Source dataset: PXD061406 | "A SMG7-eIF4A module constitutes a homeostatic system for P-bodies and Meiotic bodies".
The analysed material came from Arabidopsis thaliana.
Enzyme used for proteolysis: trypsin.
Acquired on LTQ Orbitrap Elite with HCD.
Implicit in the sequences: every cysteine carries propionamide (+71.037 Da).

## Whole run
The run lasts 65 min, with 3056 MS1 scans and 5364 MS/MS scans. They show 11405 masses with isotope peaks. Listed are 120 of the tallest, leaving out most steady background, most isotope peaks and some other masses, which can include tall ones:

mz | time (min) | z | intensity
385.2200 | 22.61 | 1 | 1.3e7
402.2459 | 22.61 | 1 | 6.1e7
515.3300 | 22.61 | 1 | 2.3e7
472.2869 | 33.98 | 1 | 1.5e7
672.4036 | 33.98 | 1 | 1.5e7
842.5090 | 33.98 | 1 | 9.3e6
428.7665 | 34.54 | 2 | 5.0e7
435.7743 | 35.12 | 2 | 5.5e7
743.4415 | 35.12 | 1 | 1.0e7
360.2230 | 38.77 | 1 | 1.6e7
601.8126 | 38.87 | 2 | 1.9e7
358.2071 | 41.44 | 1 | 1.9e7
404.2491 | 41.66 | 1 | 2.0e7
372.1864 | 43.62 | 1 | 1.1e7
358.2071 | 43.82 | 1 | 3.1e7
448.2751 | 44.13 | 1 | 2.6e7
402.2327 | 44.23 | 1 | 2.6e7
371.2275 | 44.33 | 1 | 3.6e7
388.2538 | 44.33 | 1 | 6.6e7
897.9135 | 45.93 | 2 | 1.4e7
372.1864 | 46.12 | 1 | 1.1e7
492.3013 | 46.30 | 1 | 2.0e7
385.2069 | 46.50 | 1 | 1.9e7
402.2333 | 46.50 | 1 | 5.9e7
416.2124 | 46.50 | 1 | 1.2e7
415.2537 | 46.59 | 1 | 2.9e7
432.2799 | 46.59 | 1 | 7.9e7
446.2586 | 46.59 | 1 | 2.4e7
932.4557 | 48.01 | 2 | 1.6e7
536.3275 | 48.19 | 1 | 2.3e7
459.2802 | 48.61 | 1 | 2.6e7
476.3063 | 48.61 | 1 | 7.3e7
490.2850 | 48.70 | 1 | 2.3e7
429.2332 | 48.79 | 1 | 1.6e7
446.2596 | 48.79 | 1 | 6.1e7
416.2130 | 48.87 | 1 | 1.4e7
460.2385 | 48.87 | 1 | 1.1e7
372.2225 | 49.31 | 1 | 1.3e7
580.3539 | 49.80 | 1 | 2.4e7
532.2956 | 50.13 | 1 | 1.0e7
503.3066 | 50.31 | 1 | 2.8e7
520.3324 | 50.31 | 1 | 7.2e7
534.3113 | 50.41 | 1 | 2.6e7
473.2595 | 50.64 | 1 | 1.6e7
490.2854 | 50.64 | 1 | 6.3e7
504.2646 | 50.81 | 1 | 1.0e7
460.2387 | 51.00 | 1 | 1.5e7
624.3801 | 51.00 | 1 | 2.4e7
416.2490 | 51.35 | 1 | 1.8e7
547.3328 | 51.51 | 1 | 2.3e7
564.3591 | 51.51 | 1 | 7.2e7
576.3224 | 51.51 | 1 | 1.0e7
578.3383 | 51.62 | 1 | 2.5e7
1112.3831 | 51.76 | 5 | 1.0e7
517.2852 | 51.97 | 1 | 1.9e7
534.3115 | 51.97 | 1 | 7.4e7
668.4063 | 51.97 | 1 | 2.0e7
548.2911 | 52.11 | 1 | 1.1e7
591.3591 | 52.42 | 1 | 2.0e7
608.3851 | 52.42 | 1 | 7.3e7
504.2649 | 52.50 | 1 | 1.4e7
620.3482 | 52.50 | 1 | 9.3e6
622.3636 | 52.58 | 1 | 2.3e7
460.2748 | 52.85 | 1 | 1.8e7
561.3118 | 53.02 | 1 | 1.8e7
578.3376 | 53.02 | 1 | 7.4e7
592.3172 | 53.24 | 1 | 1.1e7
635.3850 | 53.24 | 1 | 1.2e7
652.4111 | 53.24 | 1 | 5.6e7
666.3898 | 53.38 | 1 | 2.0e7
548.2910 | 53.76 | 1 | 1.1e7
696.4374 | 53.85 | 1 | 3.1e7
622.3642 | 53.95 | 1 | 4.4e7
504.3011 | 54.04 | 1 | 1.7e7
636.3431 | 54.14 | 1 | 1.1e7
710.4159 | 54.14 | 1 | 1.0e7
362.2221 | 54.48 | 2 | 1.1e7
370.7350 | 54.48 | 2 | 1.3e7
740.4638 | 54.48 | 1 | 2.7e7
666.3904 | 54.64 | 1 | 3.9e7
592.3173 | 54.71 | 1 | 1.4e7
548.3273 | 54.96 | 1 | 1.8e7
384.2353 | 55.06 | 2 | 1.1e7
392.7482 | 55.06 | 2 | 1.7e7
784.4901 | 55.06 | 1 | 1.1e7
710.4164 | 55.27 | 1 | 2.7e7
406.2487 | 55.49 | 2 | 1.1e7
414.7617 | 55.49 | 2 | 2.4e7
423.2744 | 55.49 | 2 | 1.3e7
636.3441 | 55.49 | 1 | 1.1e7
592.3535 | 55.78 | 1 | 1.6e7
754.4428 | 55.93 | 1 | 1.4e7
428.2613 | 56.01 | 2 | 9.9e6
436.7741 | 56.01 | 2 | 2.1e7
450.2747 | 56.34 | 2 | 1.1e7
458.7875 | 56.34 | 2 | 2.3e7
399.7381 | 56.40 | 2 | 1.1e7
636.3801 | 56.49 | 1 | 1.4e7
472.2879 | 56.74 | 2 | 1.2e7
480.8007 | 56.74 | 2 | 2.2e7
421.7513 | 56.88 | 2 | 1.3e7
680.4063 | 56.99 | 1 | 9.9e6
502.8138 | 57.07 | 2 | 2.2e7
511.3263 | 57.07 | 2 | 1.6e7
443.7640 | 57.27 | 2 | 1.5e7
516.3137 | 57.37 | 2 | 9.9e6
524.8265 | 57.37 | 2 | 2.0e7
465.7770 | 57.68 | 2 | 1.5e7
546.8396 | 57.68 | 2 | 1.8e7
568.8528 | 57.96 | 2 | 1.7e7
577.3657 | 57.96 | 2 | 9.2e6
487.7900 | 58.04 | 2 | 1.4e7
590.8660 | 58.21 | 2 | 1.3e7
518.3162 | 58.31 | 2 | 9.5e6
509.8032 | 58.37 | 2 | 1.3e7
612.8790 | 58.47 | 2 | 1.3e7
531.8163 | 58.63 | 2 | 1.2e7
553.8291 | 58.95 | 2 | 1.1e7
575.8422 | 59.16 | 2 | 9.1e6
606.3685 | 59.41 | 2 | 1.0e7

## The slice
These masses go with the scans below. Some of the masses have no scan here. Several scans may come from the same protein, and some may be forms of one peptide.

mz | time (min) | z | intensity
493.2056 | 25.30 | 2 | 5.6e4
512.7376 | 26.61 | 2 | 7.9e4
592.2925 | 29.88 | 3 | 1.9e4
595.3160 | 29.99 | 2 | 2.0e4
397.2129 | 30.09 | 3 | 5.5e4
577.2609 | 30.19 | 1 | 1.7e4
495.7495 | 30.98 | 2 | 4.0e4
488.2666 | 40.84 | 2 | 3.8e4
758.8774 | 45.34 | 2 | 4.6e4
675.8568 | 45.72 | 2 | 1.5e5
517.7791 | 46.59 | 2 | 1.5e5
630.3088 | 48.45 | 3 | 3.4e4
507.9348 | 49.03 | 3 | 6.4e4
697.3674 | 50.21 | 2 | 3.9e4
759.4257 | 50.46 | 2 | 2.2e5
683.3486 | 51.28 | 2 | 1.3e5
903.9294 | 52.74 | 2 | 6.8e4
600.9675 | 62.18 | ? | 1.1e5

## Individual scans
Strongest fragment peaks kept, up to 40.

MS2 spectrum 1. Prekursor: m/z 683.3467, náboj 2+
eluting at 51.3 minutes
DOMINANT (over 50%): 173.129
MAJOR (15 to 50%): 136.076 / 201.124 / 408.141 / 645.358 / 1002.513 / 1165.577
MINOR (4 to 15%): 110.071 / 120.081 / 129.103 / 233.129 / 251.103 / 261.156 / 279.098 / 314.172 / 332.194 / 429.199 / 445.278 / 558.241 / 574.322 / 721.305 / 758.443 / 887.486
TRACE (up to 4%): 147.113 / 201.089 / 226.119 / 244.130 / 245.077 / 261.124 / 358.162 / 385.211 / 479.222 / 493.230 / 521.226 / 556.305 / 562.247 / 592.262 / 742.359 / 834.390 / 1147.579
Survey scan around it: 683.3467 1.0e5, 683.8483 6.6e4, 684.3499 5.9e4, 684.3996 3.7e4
Sequence: SIYDEIAELANK
Probability correct: 99%
Alternative assignments: none
Source protein: Nonsense-mediated mRNA decay factor SMG7 (SMG7, A9QM73)
Peak annotations:
m/z 147.11: y1
m/z 261.16: y2
m/z 332.19: y3
m/z 445.28: y4
m/z 574.32: y5
m/z 645.36: y6
m/z 758.44: y7
m/z 887.49: y8
m/z 1002.51: y9
m/z 1165.58: y10
m/z 201.12: b2
m/z 129.10: y1-H2O
m/z 244.13: y2-NH3
m/z 556.31: y5-H2O
m/z 173.13: a2
m/z 201.09: internal AE
m/z 245.08: internal DE
m/z 251.10: internal YD-CO
m/z 279.10: internal YD
m/z 314.17: internal EIA
m/z 358.16: internal DEI
m/z 385.21: internal AELA
m/z 408.14: internal YDE
m/z 429.20: internal DEIA
m/z 521.23: internal IYDE
m/z 136.08: immonium Y

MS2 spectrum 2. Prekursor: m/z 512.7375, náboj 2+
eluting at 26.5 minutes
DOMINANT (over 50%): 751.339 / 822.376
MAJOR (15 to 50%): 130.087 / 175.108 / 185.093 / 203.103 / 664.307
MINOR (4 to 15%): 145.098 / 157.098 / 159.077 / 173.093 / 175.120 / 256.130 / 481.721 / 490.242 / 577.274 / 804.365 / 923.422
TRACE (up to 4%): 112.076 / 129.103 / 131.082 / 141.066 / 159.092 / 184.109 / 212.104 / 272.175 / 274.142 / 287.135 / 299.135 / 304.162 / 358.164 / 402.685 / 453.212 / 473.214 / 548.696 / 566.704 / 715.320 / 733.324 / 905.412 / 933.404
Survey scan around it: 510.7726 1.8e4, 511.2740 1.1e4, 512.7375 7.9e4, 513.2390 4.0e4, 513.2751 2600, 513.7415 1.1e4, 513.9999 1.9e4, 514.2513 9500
Sequence: TTASSSWER
Probability correct: 99%
Alternative assignments: none
Source protein: Nonsense-mediated mRNA decay factor SMG7 (SMG7, A9QM73)
Peak annotations:
m/z 175.12: y1
m/z 304.16: y2
m/z 490.24: y3
m/z 577.27: y4
m/z 664.31: y5
m/z 751.34: y6
m/z 822.38: y7
m/z 923.42: y8
m/z 203.10: b2
m/z 274.14: b3
m/z 287.14: y2-NH3
m/z 473.21: y3-NH3
m/z 733.32: y6-H2O
m/z 804.37: y7-H2O
m/z 402.69: y7-H2O²⁺
m/z 905.41: y8-H2O
m/z 453.21: y8-H2O²⁺
m/z 185.09: b2-H2O
m/z 256.13: b3-H2O
m/z 175.11: a2
m/z 131.08: internal AS-CO
m/z 141.07: internal AS-H2O
m/z 145.10: internal TA-CO
m/z 159.08: internal AS
m/z 173.09: internal TA
m/z 159.09: immonium W

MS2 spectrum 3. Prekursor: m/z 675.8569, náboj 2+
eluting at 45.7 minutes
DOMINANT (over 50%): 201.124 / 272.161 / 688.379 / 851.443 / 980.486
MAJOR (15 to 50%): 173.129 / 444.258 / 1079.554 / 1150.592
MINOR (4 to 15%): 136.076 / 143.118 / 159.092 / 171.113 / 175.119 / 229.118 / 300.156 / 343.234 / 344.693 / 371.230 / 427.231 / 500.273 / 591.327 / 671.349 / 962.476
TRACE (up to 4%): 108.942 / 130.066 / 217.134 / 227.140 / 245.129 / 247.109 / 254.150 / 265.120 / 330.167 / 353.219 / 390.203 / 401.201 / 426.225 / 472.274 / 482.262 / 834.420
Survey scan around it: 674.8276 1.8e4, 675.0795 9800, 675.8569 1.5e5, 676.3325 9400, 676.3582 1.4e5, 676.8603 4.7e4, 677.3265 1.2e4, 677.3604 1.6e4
Sequence: SLAVEYPFPTAR
Probability correct: 99%
Alternative assignments: none
Source protein: Nonsense-mediated mRNA decay factor SMG7 (SMG7, A9QM73)
Peak annotations:
m/z 175.12: y1
m/z 444.26: y4
m/z 591.33: y5
m/z 688.38: y6
m/z 344.69: y6²⁺
m/z 851.44: y7
m/z 426.23: y7²⁺
m/z 980.49: y8
m/z 1079.55: y9
m/z 1150.59: y10
m/z 201.12: b2
m/z 272.16: b3
m/z 371.23: b4
m/z 500.27: b5
m/z 427.23: y4-NH3
m/z 671.35: y6-NH3
m/z 834.42: y7-NH3
m/z 962.48: y8-H2O
m/z 254.15: b3-H2O
m/z 353.22: b4-H2O
m/z 482.26: b5-H2O
m/z 173.13: a2
m/z 343.23: a4
m/z 472.27: a5
m/z 143.12: internal AV-CO
m/z 171.11: internal AV
m/z 217.13: internal PF-CO
m/z 229.12: internal VE
m/z 245.13: internal PF
m/z 300.16: internal AVE
m/z 136.08: immonium Y

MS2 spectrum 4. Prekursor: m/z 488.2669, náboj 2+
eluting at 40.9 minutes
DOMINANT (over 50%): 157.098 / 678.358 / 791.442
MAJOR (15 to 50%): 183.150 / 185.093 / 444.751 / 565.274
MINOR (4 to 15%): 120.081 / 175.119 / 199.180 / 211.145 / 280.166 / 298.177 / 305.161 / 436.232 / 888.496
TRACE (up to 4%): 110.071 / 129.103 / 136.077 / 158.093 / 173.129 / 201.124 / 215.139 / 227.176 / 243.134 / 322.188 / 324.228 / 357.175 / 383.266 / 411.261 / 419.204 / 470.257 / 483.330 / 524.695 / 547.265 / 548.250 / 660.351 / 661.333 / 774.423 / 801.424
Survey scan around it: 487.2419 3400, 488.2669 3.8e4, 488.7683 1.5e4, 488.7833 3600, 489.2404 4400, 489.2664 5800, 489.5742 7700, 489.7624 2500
Sequence: SPLLENFR
Probability correct: 99%
Alternative assignments: none
Source protein: RAN GTPase-activating protein 2 (RANGAP2, Q9M651)
Peak annotations:
m/z 175.12: y1
m/z 322.19: y2
m/z 436.23: y3
m/z 565.27: y4
m/z 678.36: y5
m/z 791.44: y6
m/z 888.50: y7
m/z 444.75: y7²⁺
m/z 185.09: b2
m/z 298.18: b3
m/z 411.26: b4
m/z 158.09: y1-NH3
m/z 305.16: y2-NH3
m/z 419.20: y3-NH3
m/z 547.27: y4-H2O
m/z 548.25: y4-NH3
m/z 660.35: y5-H2O
m/z 661.33: y5-NH3
m/z 774.42: y6-NH3
m/z 280.17: b3-H2O
m/z 157.10: a2
m/z 383.27: a4
m/z 183.15: internal PL-CO
m/z 199.18: internal LL-CO
m/z 211.15: internal PL
m/z 215.14: internal LE-CO
m/z 227.18: internal LL
m/z 243.13: internal LE
m/z 324.23: internal PLL
m/z 357.18: internal LEN
m/z 120.08: immonium F

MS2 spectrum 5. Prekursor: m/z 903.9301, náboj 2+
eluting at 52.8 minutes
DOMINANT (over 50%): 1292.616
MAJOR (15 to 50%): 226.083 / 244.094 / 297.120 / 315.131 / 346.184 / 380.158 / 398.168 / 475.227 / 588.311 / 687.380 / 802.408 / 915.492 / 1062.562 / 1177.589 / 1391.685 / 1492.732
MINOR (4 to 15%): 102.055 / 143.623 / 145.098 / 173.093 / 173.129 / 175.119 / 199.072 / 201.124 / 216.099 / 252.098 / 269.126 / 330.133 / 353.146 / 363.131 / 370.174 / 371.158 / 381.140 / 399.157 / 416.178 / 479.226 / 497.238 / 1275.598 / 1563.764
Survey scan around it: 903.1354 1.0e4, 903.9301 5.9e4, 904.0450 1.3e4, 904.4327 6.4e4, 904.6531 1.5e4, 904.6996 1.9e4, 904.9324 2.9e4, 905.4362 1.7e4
Sequence: ENATVDDFIDVIEGNR
Probability correct: 99%
Alternative assignments: none
Source protein: Developmentally-regulated G-protein 1 (DRG1, Q9LQK0)
Peak annotations:
m/z 175.12: y1
m/z 346.18: y3
m/z 475.23: y4
m/z 588.31: y5
m/z 687.38: y6
m/z 802.41: y7
m/z 915.49: y8
m/z 1062.56: y9
m/z 1177.59: y10
m/z 1292.62: y11
m/z 1391.69: y12
m/z 1492.73: y13
m/z 1563.76: y14
m/z 244.09: b2
m/z 315.13: b3
m/z 416.18: b4
m/z 1275.60: y11-NH3
m/z 226.08: b2-H2O
m/z 297.12: b3-H2O
m/z 398.17: b4-H2O
m/z 399.16: b4-NH3
m/z 497.24: b5-H2O
m/z 102.06: a1
m/z 216.10: a2
m/z 145.10: internal AT-CO
m/z 173.09: internal AT
m/z 173.13: internal TV-CO
m/z 201.12: internal TV
m/z 330.13: internal VDD

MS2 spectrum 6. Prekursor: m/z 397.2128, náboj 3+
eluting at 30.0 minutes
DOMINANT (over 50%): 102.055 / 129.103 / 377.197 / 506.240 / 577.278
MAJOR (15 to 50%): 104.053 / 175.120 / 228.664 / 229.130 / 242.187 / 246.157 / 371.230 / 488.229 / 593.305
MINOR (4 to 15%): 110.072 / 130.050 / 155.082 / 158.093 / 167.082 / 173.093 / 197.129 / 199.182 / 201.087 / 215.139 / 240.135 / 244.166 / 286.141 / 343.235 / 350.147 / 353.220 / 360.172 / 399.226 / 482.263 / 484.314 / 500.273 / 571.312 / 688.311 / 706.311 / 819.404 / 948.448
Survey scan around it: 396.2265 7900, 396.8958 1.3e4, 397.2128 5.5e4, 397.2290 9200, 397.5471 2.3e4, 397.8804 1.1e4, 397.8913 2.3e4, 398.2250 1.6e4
Sequence: IKEIEAEMAR
Probability correct: 99%
Alternative assignments: none
Source protein: Developmentally-regulated G-protein 1 (DRG1, Q9LQK0) (or a close relative)
Peak annotations:
m/z 175.12: y1
m/z 246.16: y2
m/z 377.20: y3
m/z 506.24: y4
m/z 577.28: y5
m/z 819.40: y7
m/z 948.45: y8
m/z 242.19: b2
m/z 371.23: b3
m/z 484.31: b4
m/z 158.09: y1-NH3
m/z 229.13: y2-NH3
m/z 360.17: y3-NH3
m/z 488.23: y4-H2O
m/z 688.31: y6-H2O
m/z 353.22: b3-H2O
m/z 343.24: a3
m/z 173.09: internal EA-CO
m/z 201.09: internal EA
m/z 500.27: internal KEIE
m/z 102.06: immonium E
m/z 104.05: immonium M

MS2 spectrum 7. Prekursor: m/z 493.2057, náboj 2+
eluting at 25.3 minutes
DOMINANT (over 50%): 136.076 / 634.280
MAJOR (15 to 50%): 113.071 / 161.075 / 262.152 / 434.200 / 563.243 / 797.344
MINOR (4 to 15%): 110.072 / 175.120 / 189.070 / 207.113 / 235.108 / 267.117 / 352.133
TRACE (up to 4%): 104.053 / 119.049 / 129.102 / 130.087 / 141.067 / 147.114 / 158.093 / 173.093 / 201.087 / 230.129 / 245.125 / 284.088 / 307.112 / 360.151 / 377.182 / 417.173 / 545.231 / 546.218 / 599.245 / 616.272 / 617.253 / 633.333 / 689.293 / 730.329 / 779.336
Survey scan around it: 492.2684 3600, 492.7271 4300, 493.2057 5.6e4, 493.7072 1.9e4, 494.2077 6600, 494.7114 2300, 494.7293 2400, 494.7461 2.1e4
Sequence: GMYAEGDSR
Probability correct: 99%
Alternative assignments: none
Source protein: Nonsense-mediated mRNA decay factor SMG7 (SMG7, A9QM73)
Peak annotations:
m/z 175.12: y1
m/z 262.15: y2
m/z 377.18: y3
m/z 434.20: y4
m/z 563.24: y5
m/z 634.28: y6
m/z 797.34: y7
m/z 189.07: b2
m/z 352.13: b3
m/z 158.09: y1-NH3
m/z 245.13: y2-NH3
m/z 360.15: y3-NH3
m/z 417.17: y4-NH3
m/z 545.23: y5-H2O
m/z 546.22: y5-NH3
m/z 616.27: y6-H2O
m/z 617.25: y6-NH3
m/z 779.34: y7-H2O
m/z 161.08: a2
m/z 173.09: internal AE-CO
m/z 201.09: internal AE
m/z 207.11: internal YA-CO
m/z 235.11: internal YA
m/z 104.05: immonium M
m/z 136.08: immonium Y

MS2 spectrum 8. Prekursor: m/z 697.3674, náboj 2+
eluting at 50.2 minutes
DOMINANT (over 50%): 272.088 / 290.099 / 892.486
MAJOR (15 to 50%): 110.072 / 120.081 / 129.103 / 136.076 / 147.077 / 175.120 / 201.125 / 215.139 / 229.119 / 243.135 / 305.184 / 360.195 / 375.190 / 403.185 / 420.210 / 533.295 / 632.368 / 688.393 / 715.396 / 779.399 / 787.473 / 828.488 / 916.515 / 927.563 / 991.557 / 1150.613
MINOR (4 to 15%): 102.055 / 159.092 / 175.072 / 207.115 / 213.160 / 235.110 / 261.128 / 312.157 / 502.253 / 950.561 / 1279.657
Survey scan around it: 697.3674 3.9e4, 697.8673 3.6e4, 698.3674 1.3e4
Sequence: SSDLVLM[+15.9949]VLDASK
Probability correct: 99%
Alternative assignments: none
Source protein: Developmentally-regulated G-protein 1 (DRG1, Q9LQK0) (or a close relative)
Peak annotations:
m/z 305.18: y3
m/z 420.21: y4
m/z 533.30: y5
m/z 632.37: y6
m/z 779.40: y7
m/z 892.49: y8
m/z 991.56: y9
m/z 175.07: b2
m/z 290.10: b3
m/z 403.19: b4
m/z 502.25: b5
m/z 129.10: y1-H2O
m/z 828.49: y8-CH4SO
m/z 272.09: b3-H2O
m/z 147.08: a2
m/z 375.19: a4
m/z 201.13: internal DL-CO
m/z 213.16: internal LV
m/z 229.12: internal DL
m/z 261.13: internal LM[+15.9949]
m/z 360.20: internal VLM[+15.9949]

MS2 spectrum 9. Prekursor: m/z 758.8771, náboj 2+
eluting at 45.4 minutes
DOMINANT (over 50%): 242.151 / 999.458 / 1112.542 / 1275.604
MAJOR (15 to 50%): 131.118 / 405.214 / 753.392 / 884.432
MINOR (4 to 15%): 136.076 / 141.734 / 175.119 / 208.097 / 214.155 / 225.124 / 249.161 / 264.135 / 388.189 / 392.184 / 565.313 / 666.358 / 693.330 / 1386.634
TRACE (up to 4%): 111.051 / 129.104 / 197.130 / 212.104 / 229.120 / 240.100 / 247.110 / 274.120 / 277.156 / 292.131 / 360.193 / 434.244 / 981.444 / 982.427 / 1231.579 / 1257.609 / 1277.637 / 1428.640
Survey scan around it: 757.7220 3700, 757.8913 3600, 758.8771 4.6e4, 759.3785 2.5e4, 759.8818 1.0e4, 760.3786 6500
Sequence: LQYIDMSTNYIR
Probability correct: 99%
Alternative assignments: none
Source protein: RAN GTPase-activating protein 2 (RANGAP2, Q9M651)
Peak annotations:
m/z 175.12: y1
m/z 565.31: y4
m/z 666.36: y5
m/z 753.39: y6
m/z 884.43: y7
m/z 999.46: y8
m/z 1112.54: y9
m/z 1275.60: y10
m/z 242.15: b2
m/z 405.21: b3
m/z 434.24: y3-NH3
m/z 981.44: y8-H2O
m/z 982.43: y8-NH3
m/z 1386.63: y11-NH3
m/z 693.33: y11-H2O²⁺
m/z 225.12: b2-NH3
m/z 388.19: b3-NH3
m/z 214.16: a2
m/z 229.12: internal ID
m/z 249.16: internal YI-CO
m/z 264.14: internal QY-CO
m/z 277.16: internal YI
m/z 292.13: internal QY
m/z 392.18: internal YID
m/z 136.08: immonium Y

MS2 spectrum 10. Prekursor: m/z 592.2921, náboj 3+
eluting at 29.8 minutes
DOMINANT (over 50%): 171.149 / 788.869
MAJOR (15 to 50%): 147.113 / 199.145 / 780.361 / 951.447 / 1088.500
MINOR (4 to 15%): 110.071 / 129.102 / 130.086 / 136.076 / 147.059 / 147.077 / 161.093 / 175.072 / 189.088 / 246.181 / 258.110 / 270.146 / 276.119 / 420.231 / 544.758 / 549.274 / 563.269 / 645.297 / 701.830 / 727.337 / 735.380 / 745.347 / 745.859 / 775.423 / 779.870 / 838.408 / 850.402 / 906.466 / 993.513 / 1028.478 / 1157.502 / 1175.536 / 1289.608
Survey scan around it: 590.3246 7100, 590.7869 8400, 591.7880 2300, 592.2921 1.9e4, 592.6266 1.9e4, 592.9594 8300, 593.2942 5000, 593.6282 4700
Sequence: VVSSLNSHTDSVECVK
Probability correct: 99%
Alternative assignments: none
Source protein: Leucine-rich repeat and WD repeat-containing protein 1 (AT9943_LOCUS5251, A0A7G2E253)
Peak annotations:
m/z 147.11: y1
m/z 246.18: y2
m/z 420.23: y3
m/z 549.27: y4
m/z 735.38: y6
m/z 850.40: y7
m/z 951.45: y8
m/z 1088.50: y9
m/z 544.76: y9²⁺
m/z 1175.54: y10
m/z 645.30: y11²⁺
m/z 701.83: y12²⁺
m/z 745.35: y13²⁺
m/z 788.87: y14²⁺
m/z 838.41: y15²⁺
m/z 199.15: b2
m/z 129.10: y1-H2O
m/z 130.09: y1-NH3
m/z 779.87: y14-H2O²⁺
m/z 780.36: y14-NH3²⁺
m/z 171.15: a2
m/z 147.08: internal SS-CO
m/z 175.07: internal SS
m/z 110.07: immonium H

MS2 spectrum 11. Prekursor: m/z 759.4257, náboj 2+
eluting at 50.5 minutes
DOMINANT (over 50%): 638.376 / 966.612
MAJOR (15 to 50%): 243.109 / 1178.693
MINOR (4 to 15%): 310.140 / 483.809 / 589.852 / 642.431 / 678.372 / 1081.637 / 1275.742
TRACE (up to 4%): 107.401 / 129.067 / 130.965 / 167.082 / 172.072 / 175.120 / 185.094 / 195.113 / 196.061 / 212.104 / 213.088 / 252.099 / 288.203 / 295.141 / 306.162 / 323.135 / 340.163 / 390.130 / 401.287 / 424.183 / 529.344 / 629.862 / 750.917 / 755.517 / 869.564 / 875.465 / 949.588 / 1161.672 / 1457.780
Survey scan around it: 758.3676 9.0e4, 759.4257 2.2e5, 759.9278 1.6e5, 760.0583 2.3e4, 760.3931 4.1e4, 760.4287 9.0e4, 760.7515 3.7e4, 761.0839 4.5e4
Sequence: AGNPPDPNLLQLLR
Probability correct: 99%
Alternative assignments: none
Source protein: Nonsense-mediated mRNA decay factor SMG7 (SMG7, A9QM73)
Peak annotations:
m/z 175.12: y1
m/z 288.20: y2
m/z 401.29: y3
m/z 529.34: y4
m/z 642.43: y5
m/z 755.52: y6
m/z 869.56: y7
m/z 966.61: y8
m/z 483.81: y8²⁺
m/z 1081.64: y9
m/z 1178.69: y10
m/z 589.85: y10²⁺
m/z 1275.74: y11
m/z 638.38: y11²⁺
m/z 129.07: b2
m/z 243.11: b3
m/z 340.16: b4
m/z 949.59: y8-NH3
m/z 1161.67: y10-NH3
m/z 629.86: y11-NH3²⁺
m/z 323.14: b4-NH3
m/z 750.92: prec-NH3²⁺
m/z 172.07: internal GN
m/z 185.09: internal PD-CO
m/z 195.11: internal PP
m/z 212.10: internal NP
m/z 213.09: internal PD
m/z 310.14: internal PPD
m/z 424.18: internal NPPD

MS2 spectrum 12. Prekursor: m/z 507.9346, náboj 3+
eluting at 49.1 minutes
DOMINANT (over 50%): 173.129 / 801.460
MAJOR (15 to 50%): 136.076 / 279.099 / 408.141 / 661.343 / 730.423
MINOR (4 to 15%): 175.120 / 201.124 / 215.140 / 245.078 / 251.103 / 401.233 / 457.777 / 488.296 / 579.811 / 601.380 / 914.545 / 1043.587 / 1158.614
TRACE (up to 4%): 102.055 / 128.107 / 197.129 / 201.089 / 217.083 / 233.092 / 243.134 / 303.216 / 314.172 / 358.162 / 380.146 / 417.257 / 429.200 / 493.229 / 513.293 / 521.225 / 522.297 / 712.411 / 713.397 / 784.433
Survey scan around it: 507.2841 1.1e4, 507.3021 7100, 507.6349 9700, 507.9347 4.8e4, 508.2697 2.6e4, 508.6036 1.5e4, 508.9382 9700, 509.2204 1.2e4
Relative to scan 1, this peptide measures about 156.10 Da heavier. Shared peaks include scan 1's b2. Shifted by that mass: that scan's y1 to 303.22 (y2 here), y2 to 417.26 (y3 here), y3 to 488.30 (y4 here), y4 to 601.38 (y5 here), y5 to 730.42 (y6 here).
Sequence: SIYDEIAELANKR
Probability correct: 99%
Alternative assignments: none
Source protein: Nonsense-mediated mRNA decay factor SMG7 (SMG7, A9QM73)
Peak annotations:
m/z 175.12: y1
m/z 303.22: y2
m/z 417.26: y3
m/z 488.30: y4
m/z 601.38: y5
m/z 730.42: y6
m/z 801.46: y7
m/z 401.23: y7²⁺
m/z 914.55: y8
m/z 457.78: y8²⁺
m/z 1043.59: y9
m/z 522.30: y9²⁺
m/z 1158.61: y10
m/z 579.81: y10²⁺
m/z 661.34: y11²⁺
m/z 201.12: b2
m/z 712.41: y6-H2O
m/z 713.40: y6-NH3
m/z 784.43: y7-NH3
m/z 513.29: y9-H2O²⁺
m/z 173.13: a2
m/z 201.09: internal AE
m/z 215.14: internal EI-CO
m/z 217.08: internal DE-CO
m/z 243.13: internal EI
m/z 245.08: internal DE
m/z 251.10: internal YD-CO
m/z 279.10: internal YD
m/z 314.17: internal EIA
m/z 358.16: internal DEI
m/z 408.14: internal YDE
m/z 429.20: internal DEIA
m/z 521.23: internal IYDE
m/z 102.06: immonium E
m/z 136.08: immonium Y

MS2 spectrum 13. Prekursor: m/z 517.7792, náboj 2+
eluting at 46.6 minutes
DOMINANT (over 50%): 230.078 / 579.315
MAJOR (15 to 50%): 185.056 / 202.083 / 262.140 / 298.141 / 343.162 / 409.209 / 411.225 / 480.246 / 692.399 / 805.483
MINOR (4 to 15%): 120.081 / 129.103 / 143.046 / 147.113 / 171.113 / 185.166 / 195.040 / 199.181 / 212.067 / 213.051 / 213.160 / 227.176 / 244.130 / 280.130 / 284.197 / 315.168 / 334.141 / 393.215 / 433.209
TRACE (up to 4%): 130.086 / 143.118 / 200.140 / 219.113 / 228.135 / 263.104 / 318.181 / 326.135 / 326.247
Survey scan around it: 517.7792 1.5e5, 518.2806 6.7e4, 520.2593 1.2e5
Sequence: DNLIVAFDK
Probability correct: 99%
Alternative assignments: none
Source protein: Nonsense-mediated mRNA decay factor SMG7 (SMG7, A9QM73)
Peak annotations:
m/z 147.11: y1
m/z 262.14: y2
m/z 409.21: y3
m/z 480.25: y4
m/z 579.32: y5
m/z 692.40: y6
m/z 805.48: y7
m/z 230.08: b2
m/z 343.16: b3
m/z 129.10: y1-H2O
m/z 130.09: y1-NH3
m/z 244.13: y2-H2O
m/z 212.07: b2-H2O
m/z 213.05: b2-NH3
m/z 326.14: b3-NH3
m/z 202.08: a2
m/z 315.17: a3
m/z 143.12: internal VA-CO
m/z 171.11: internal VA
m/z 185.17: internal IV-CO
m/z 199.18: internal LI-CO
m/z 200.14: internal NL-CO
m/z 213.16: internal IV
m/z 219.11: internal AF
m/z 227.18: internal LI
m/z 228.14: internal NL
m/z 263.10: internal FD
m/z 284.20: internal IVA
m/z 318.18: internal VAF
m/z 326.25: internal LIV
m/z 334.14: internal AFD
m/z 433.21: internal VAFD
m/z 120.08: immonium F

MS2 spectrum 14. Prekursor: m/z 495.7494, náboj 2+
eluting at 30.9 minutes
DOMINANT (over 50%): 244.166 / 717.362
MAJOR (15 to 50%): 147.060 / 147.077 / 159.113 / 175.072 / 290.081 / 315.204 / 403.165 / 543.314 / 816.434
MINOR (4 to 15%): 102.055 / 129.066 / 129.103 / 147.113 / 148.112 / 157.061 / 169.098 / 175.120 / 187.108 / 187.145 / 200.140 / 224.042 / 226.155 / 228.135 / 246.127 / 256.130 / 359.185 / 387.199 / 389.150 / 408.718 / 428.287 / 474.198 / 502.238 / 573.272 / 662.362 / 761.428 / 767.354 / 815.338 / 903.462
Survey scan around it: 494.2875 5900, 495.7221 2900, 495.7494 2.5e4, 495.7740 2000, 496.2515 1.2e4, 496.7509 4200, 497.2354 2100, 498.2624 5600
Sequence: SSVCDIAPK
Probability correct: 99%
Alternative assignments: none
Source protein: Tubulin beta-4 chain (TUBB4, P24636)
Peak annotations:
m/z 147.11: y1
m/z 244.17: y2
m/z 315.20: y3
m/z 428.29: y4
m/z 543.31: y5
m/z 717.36: y6
m/z 359.19: y6²⁺
m/z 816.43: y7
m/z 408.72: y7²⁺
m/z 903.46: y8
m/z 175.07: b2
m/z 129.10: y1-H2O
m/z 226.16: y2-H2O
m/z 157.06: b2-H2O
m/z 256.13: b3-H2O
m/z 147.08: a2
m/z 159.11: internal SV-CO
m/z 169.10: internal AP
m/z 187.11: internal SV
m/z 290.08: internal CD
m/z 389.15: internal VCD
m/z 403.17: internal CDI

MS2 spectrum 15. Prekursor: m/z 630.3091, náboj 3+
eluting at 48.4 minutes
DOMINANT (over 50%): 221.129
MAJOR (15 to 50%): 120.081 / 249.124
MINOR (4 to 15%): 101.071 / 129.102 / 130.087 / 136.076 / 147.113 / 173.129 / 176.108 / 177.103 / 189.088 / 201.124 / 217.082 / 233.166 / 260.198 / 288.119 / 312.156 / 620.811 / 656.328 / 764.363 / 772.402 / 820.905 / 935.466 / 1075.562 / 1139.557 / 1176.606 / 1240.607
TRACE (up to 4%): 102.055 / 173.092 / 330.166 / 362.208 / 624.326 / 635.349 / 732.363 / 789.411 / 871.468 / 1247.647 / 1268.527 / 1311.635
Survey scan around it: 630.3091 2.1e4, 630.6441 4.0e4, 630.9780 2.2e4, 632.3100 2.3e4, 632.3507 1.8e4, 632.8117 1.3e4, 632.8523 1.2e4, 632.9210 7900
Sequence: TFLSEATGFYHDM[+15.9949]ILK
Probability correct: 99%
Alternative assignments: none
Source protein: Nonsense-mediated mRNA decay factor SMG7 (SMG7, A9QM73)
Peak annotations:
m/z 147.11: y1
m/z 260.20: y2
m/z 635.35: y5
m/z 772.40: y6
m/z 935.47: y7
m/z 1139.56: y9
m/z 1240.61: y10
m/z 620.81: y10²⁺
m/z 1311.64: y11
m/z 656.33: y11²⁺
m/z 764.36: y13²⁺
m/z 820.91: y14²⁺
m/z 249.12: b2
m/z 362.21: b3
m/z 129.10: y1-H2O
m/z 130.09: y1-NH3
m/z 871.47: y7-CH4SO
m/z 1075.56: y9-CH4SO
m/z 1176.61: y10-CH4SO
m/z 1247.65: y11-CH4SO
m/z 624.33: y11-CH4SO²⁺
m/z 732.36: b7-H2O
m/z 221.13: a2
m/z 173.09: internal AT
m/z 173.13: internal LS-CO
m/z 189.09: internal SE-CO
m/z 201.12: internal LS
m/z 217.08: internal SE
m/z 288.12: internal SEA
m/z 312.16: internal LSE-H2O
m/z 330.17: internal LSE
m/z 102.06: immonium E
m/z 120.08: immonium F
m/z 136.08: immonium Y

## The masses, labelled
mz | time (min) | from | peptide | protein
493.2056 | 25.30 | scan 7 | GMYAEGDSR | SMG7
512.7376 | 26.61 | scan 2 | TTASSSWER | SMG7
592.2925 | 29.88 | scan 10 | VVSSLNSHTDSVECVK | Leucine-rich repeat and WD repeat-containing protein 1 (A0A7G2E253)
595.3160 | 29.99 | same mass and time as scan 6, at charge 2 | IKEIEAEMAR | DRG1 (or a close relative)
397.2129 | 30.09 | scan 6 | IKEIEAEMAR | DRG1 (or a close relative)
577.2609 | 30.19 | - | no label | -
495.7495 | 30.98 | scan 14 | SSVCDIAPK | TUBB4
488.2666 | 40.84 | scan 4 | SPLLENFR | RANGAP2
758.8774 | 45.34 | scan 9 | LQYIDMSTNYIR | RANGAP2
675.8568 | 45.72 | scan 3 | SLAVEYPFPTAR | SMG7
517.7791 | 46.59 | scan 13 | DNLIVAFDK | SMG7
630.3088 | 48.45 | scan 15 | TFLSEATGFYHDM[+15.9949]ILK | SMG7
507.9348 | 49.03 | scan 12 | SIYDEIAELANKR | SMG7
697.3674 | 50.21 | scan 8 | SSDLVLM[+15.9949]VLDASK | DRG1 (or a close relative)
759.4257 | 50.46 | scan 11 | AGNPPDPNLLQLLR | SMG7
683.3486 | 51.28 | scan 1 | SIYDEIAELANK | SMG7
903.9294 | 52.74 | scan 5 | ENATVDDFIDVIEGNR | DRG1
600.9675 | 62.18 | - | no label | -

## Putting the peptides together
- Scans 1, 2, 3, 7, 11, 12, 13 and 15: 8 peptides of Nonsense-mediated mRNA decay factor SMG7 (SMG7, A9QM73). These scans cover residues 9-17, 20-32, 35-48, 119-134, 188-196 and 244-264 of its 1059 residues.
- Scans 4 and 9: 2 peptides of RAN GTPase-activating protein 2 (RANGAP2, Q9M651). These scans cover residues 297-304 and 442-453 of its 545 residues.
- Scans 5, 6 and 8: 3 peptides of Developmentally-regulated G-protein 1 (DRG1, Q9LQK0). These scans cover residues 7-16, 139-151 and 221-236 of its 399 residues. 2 of the peptides could also come from a close relative.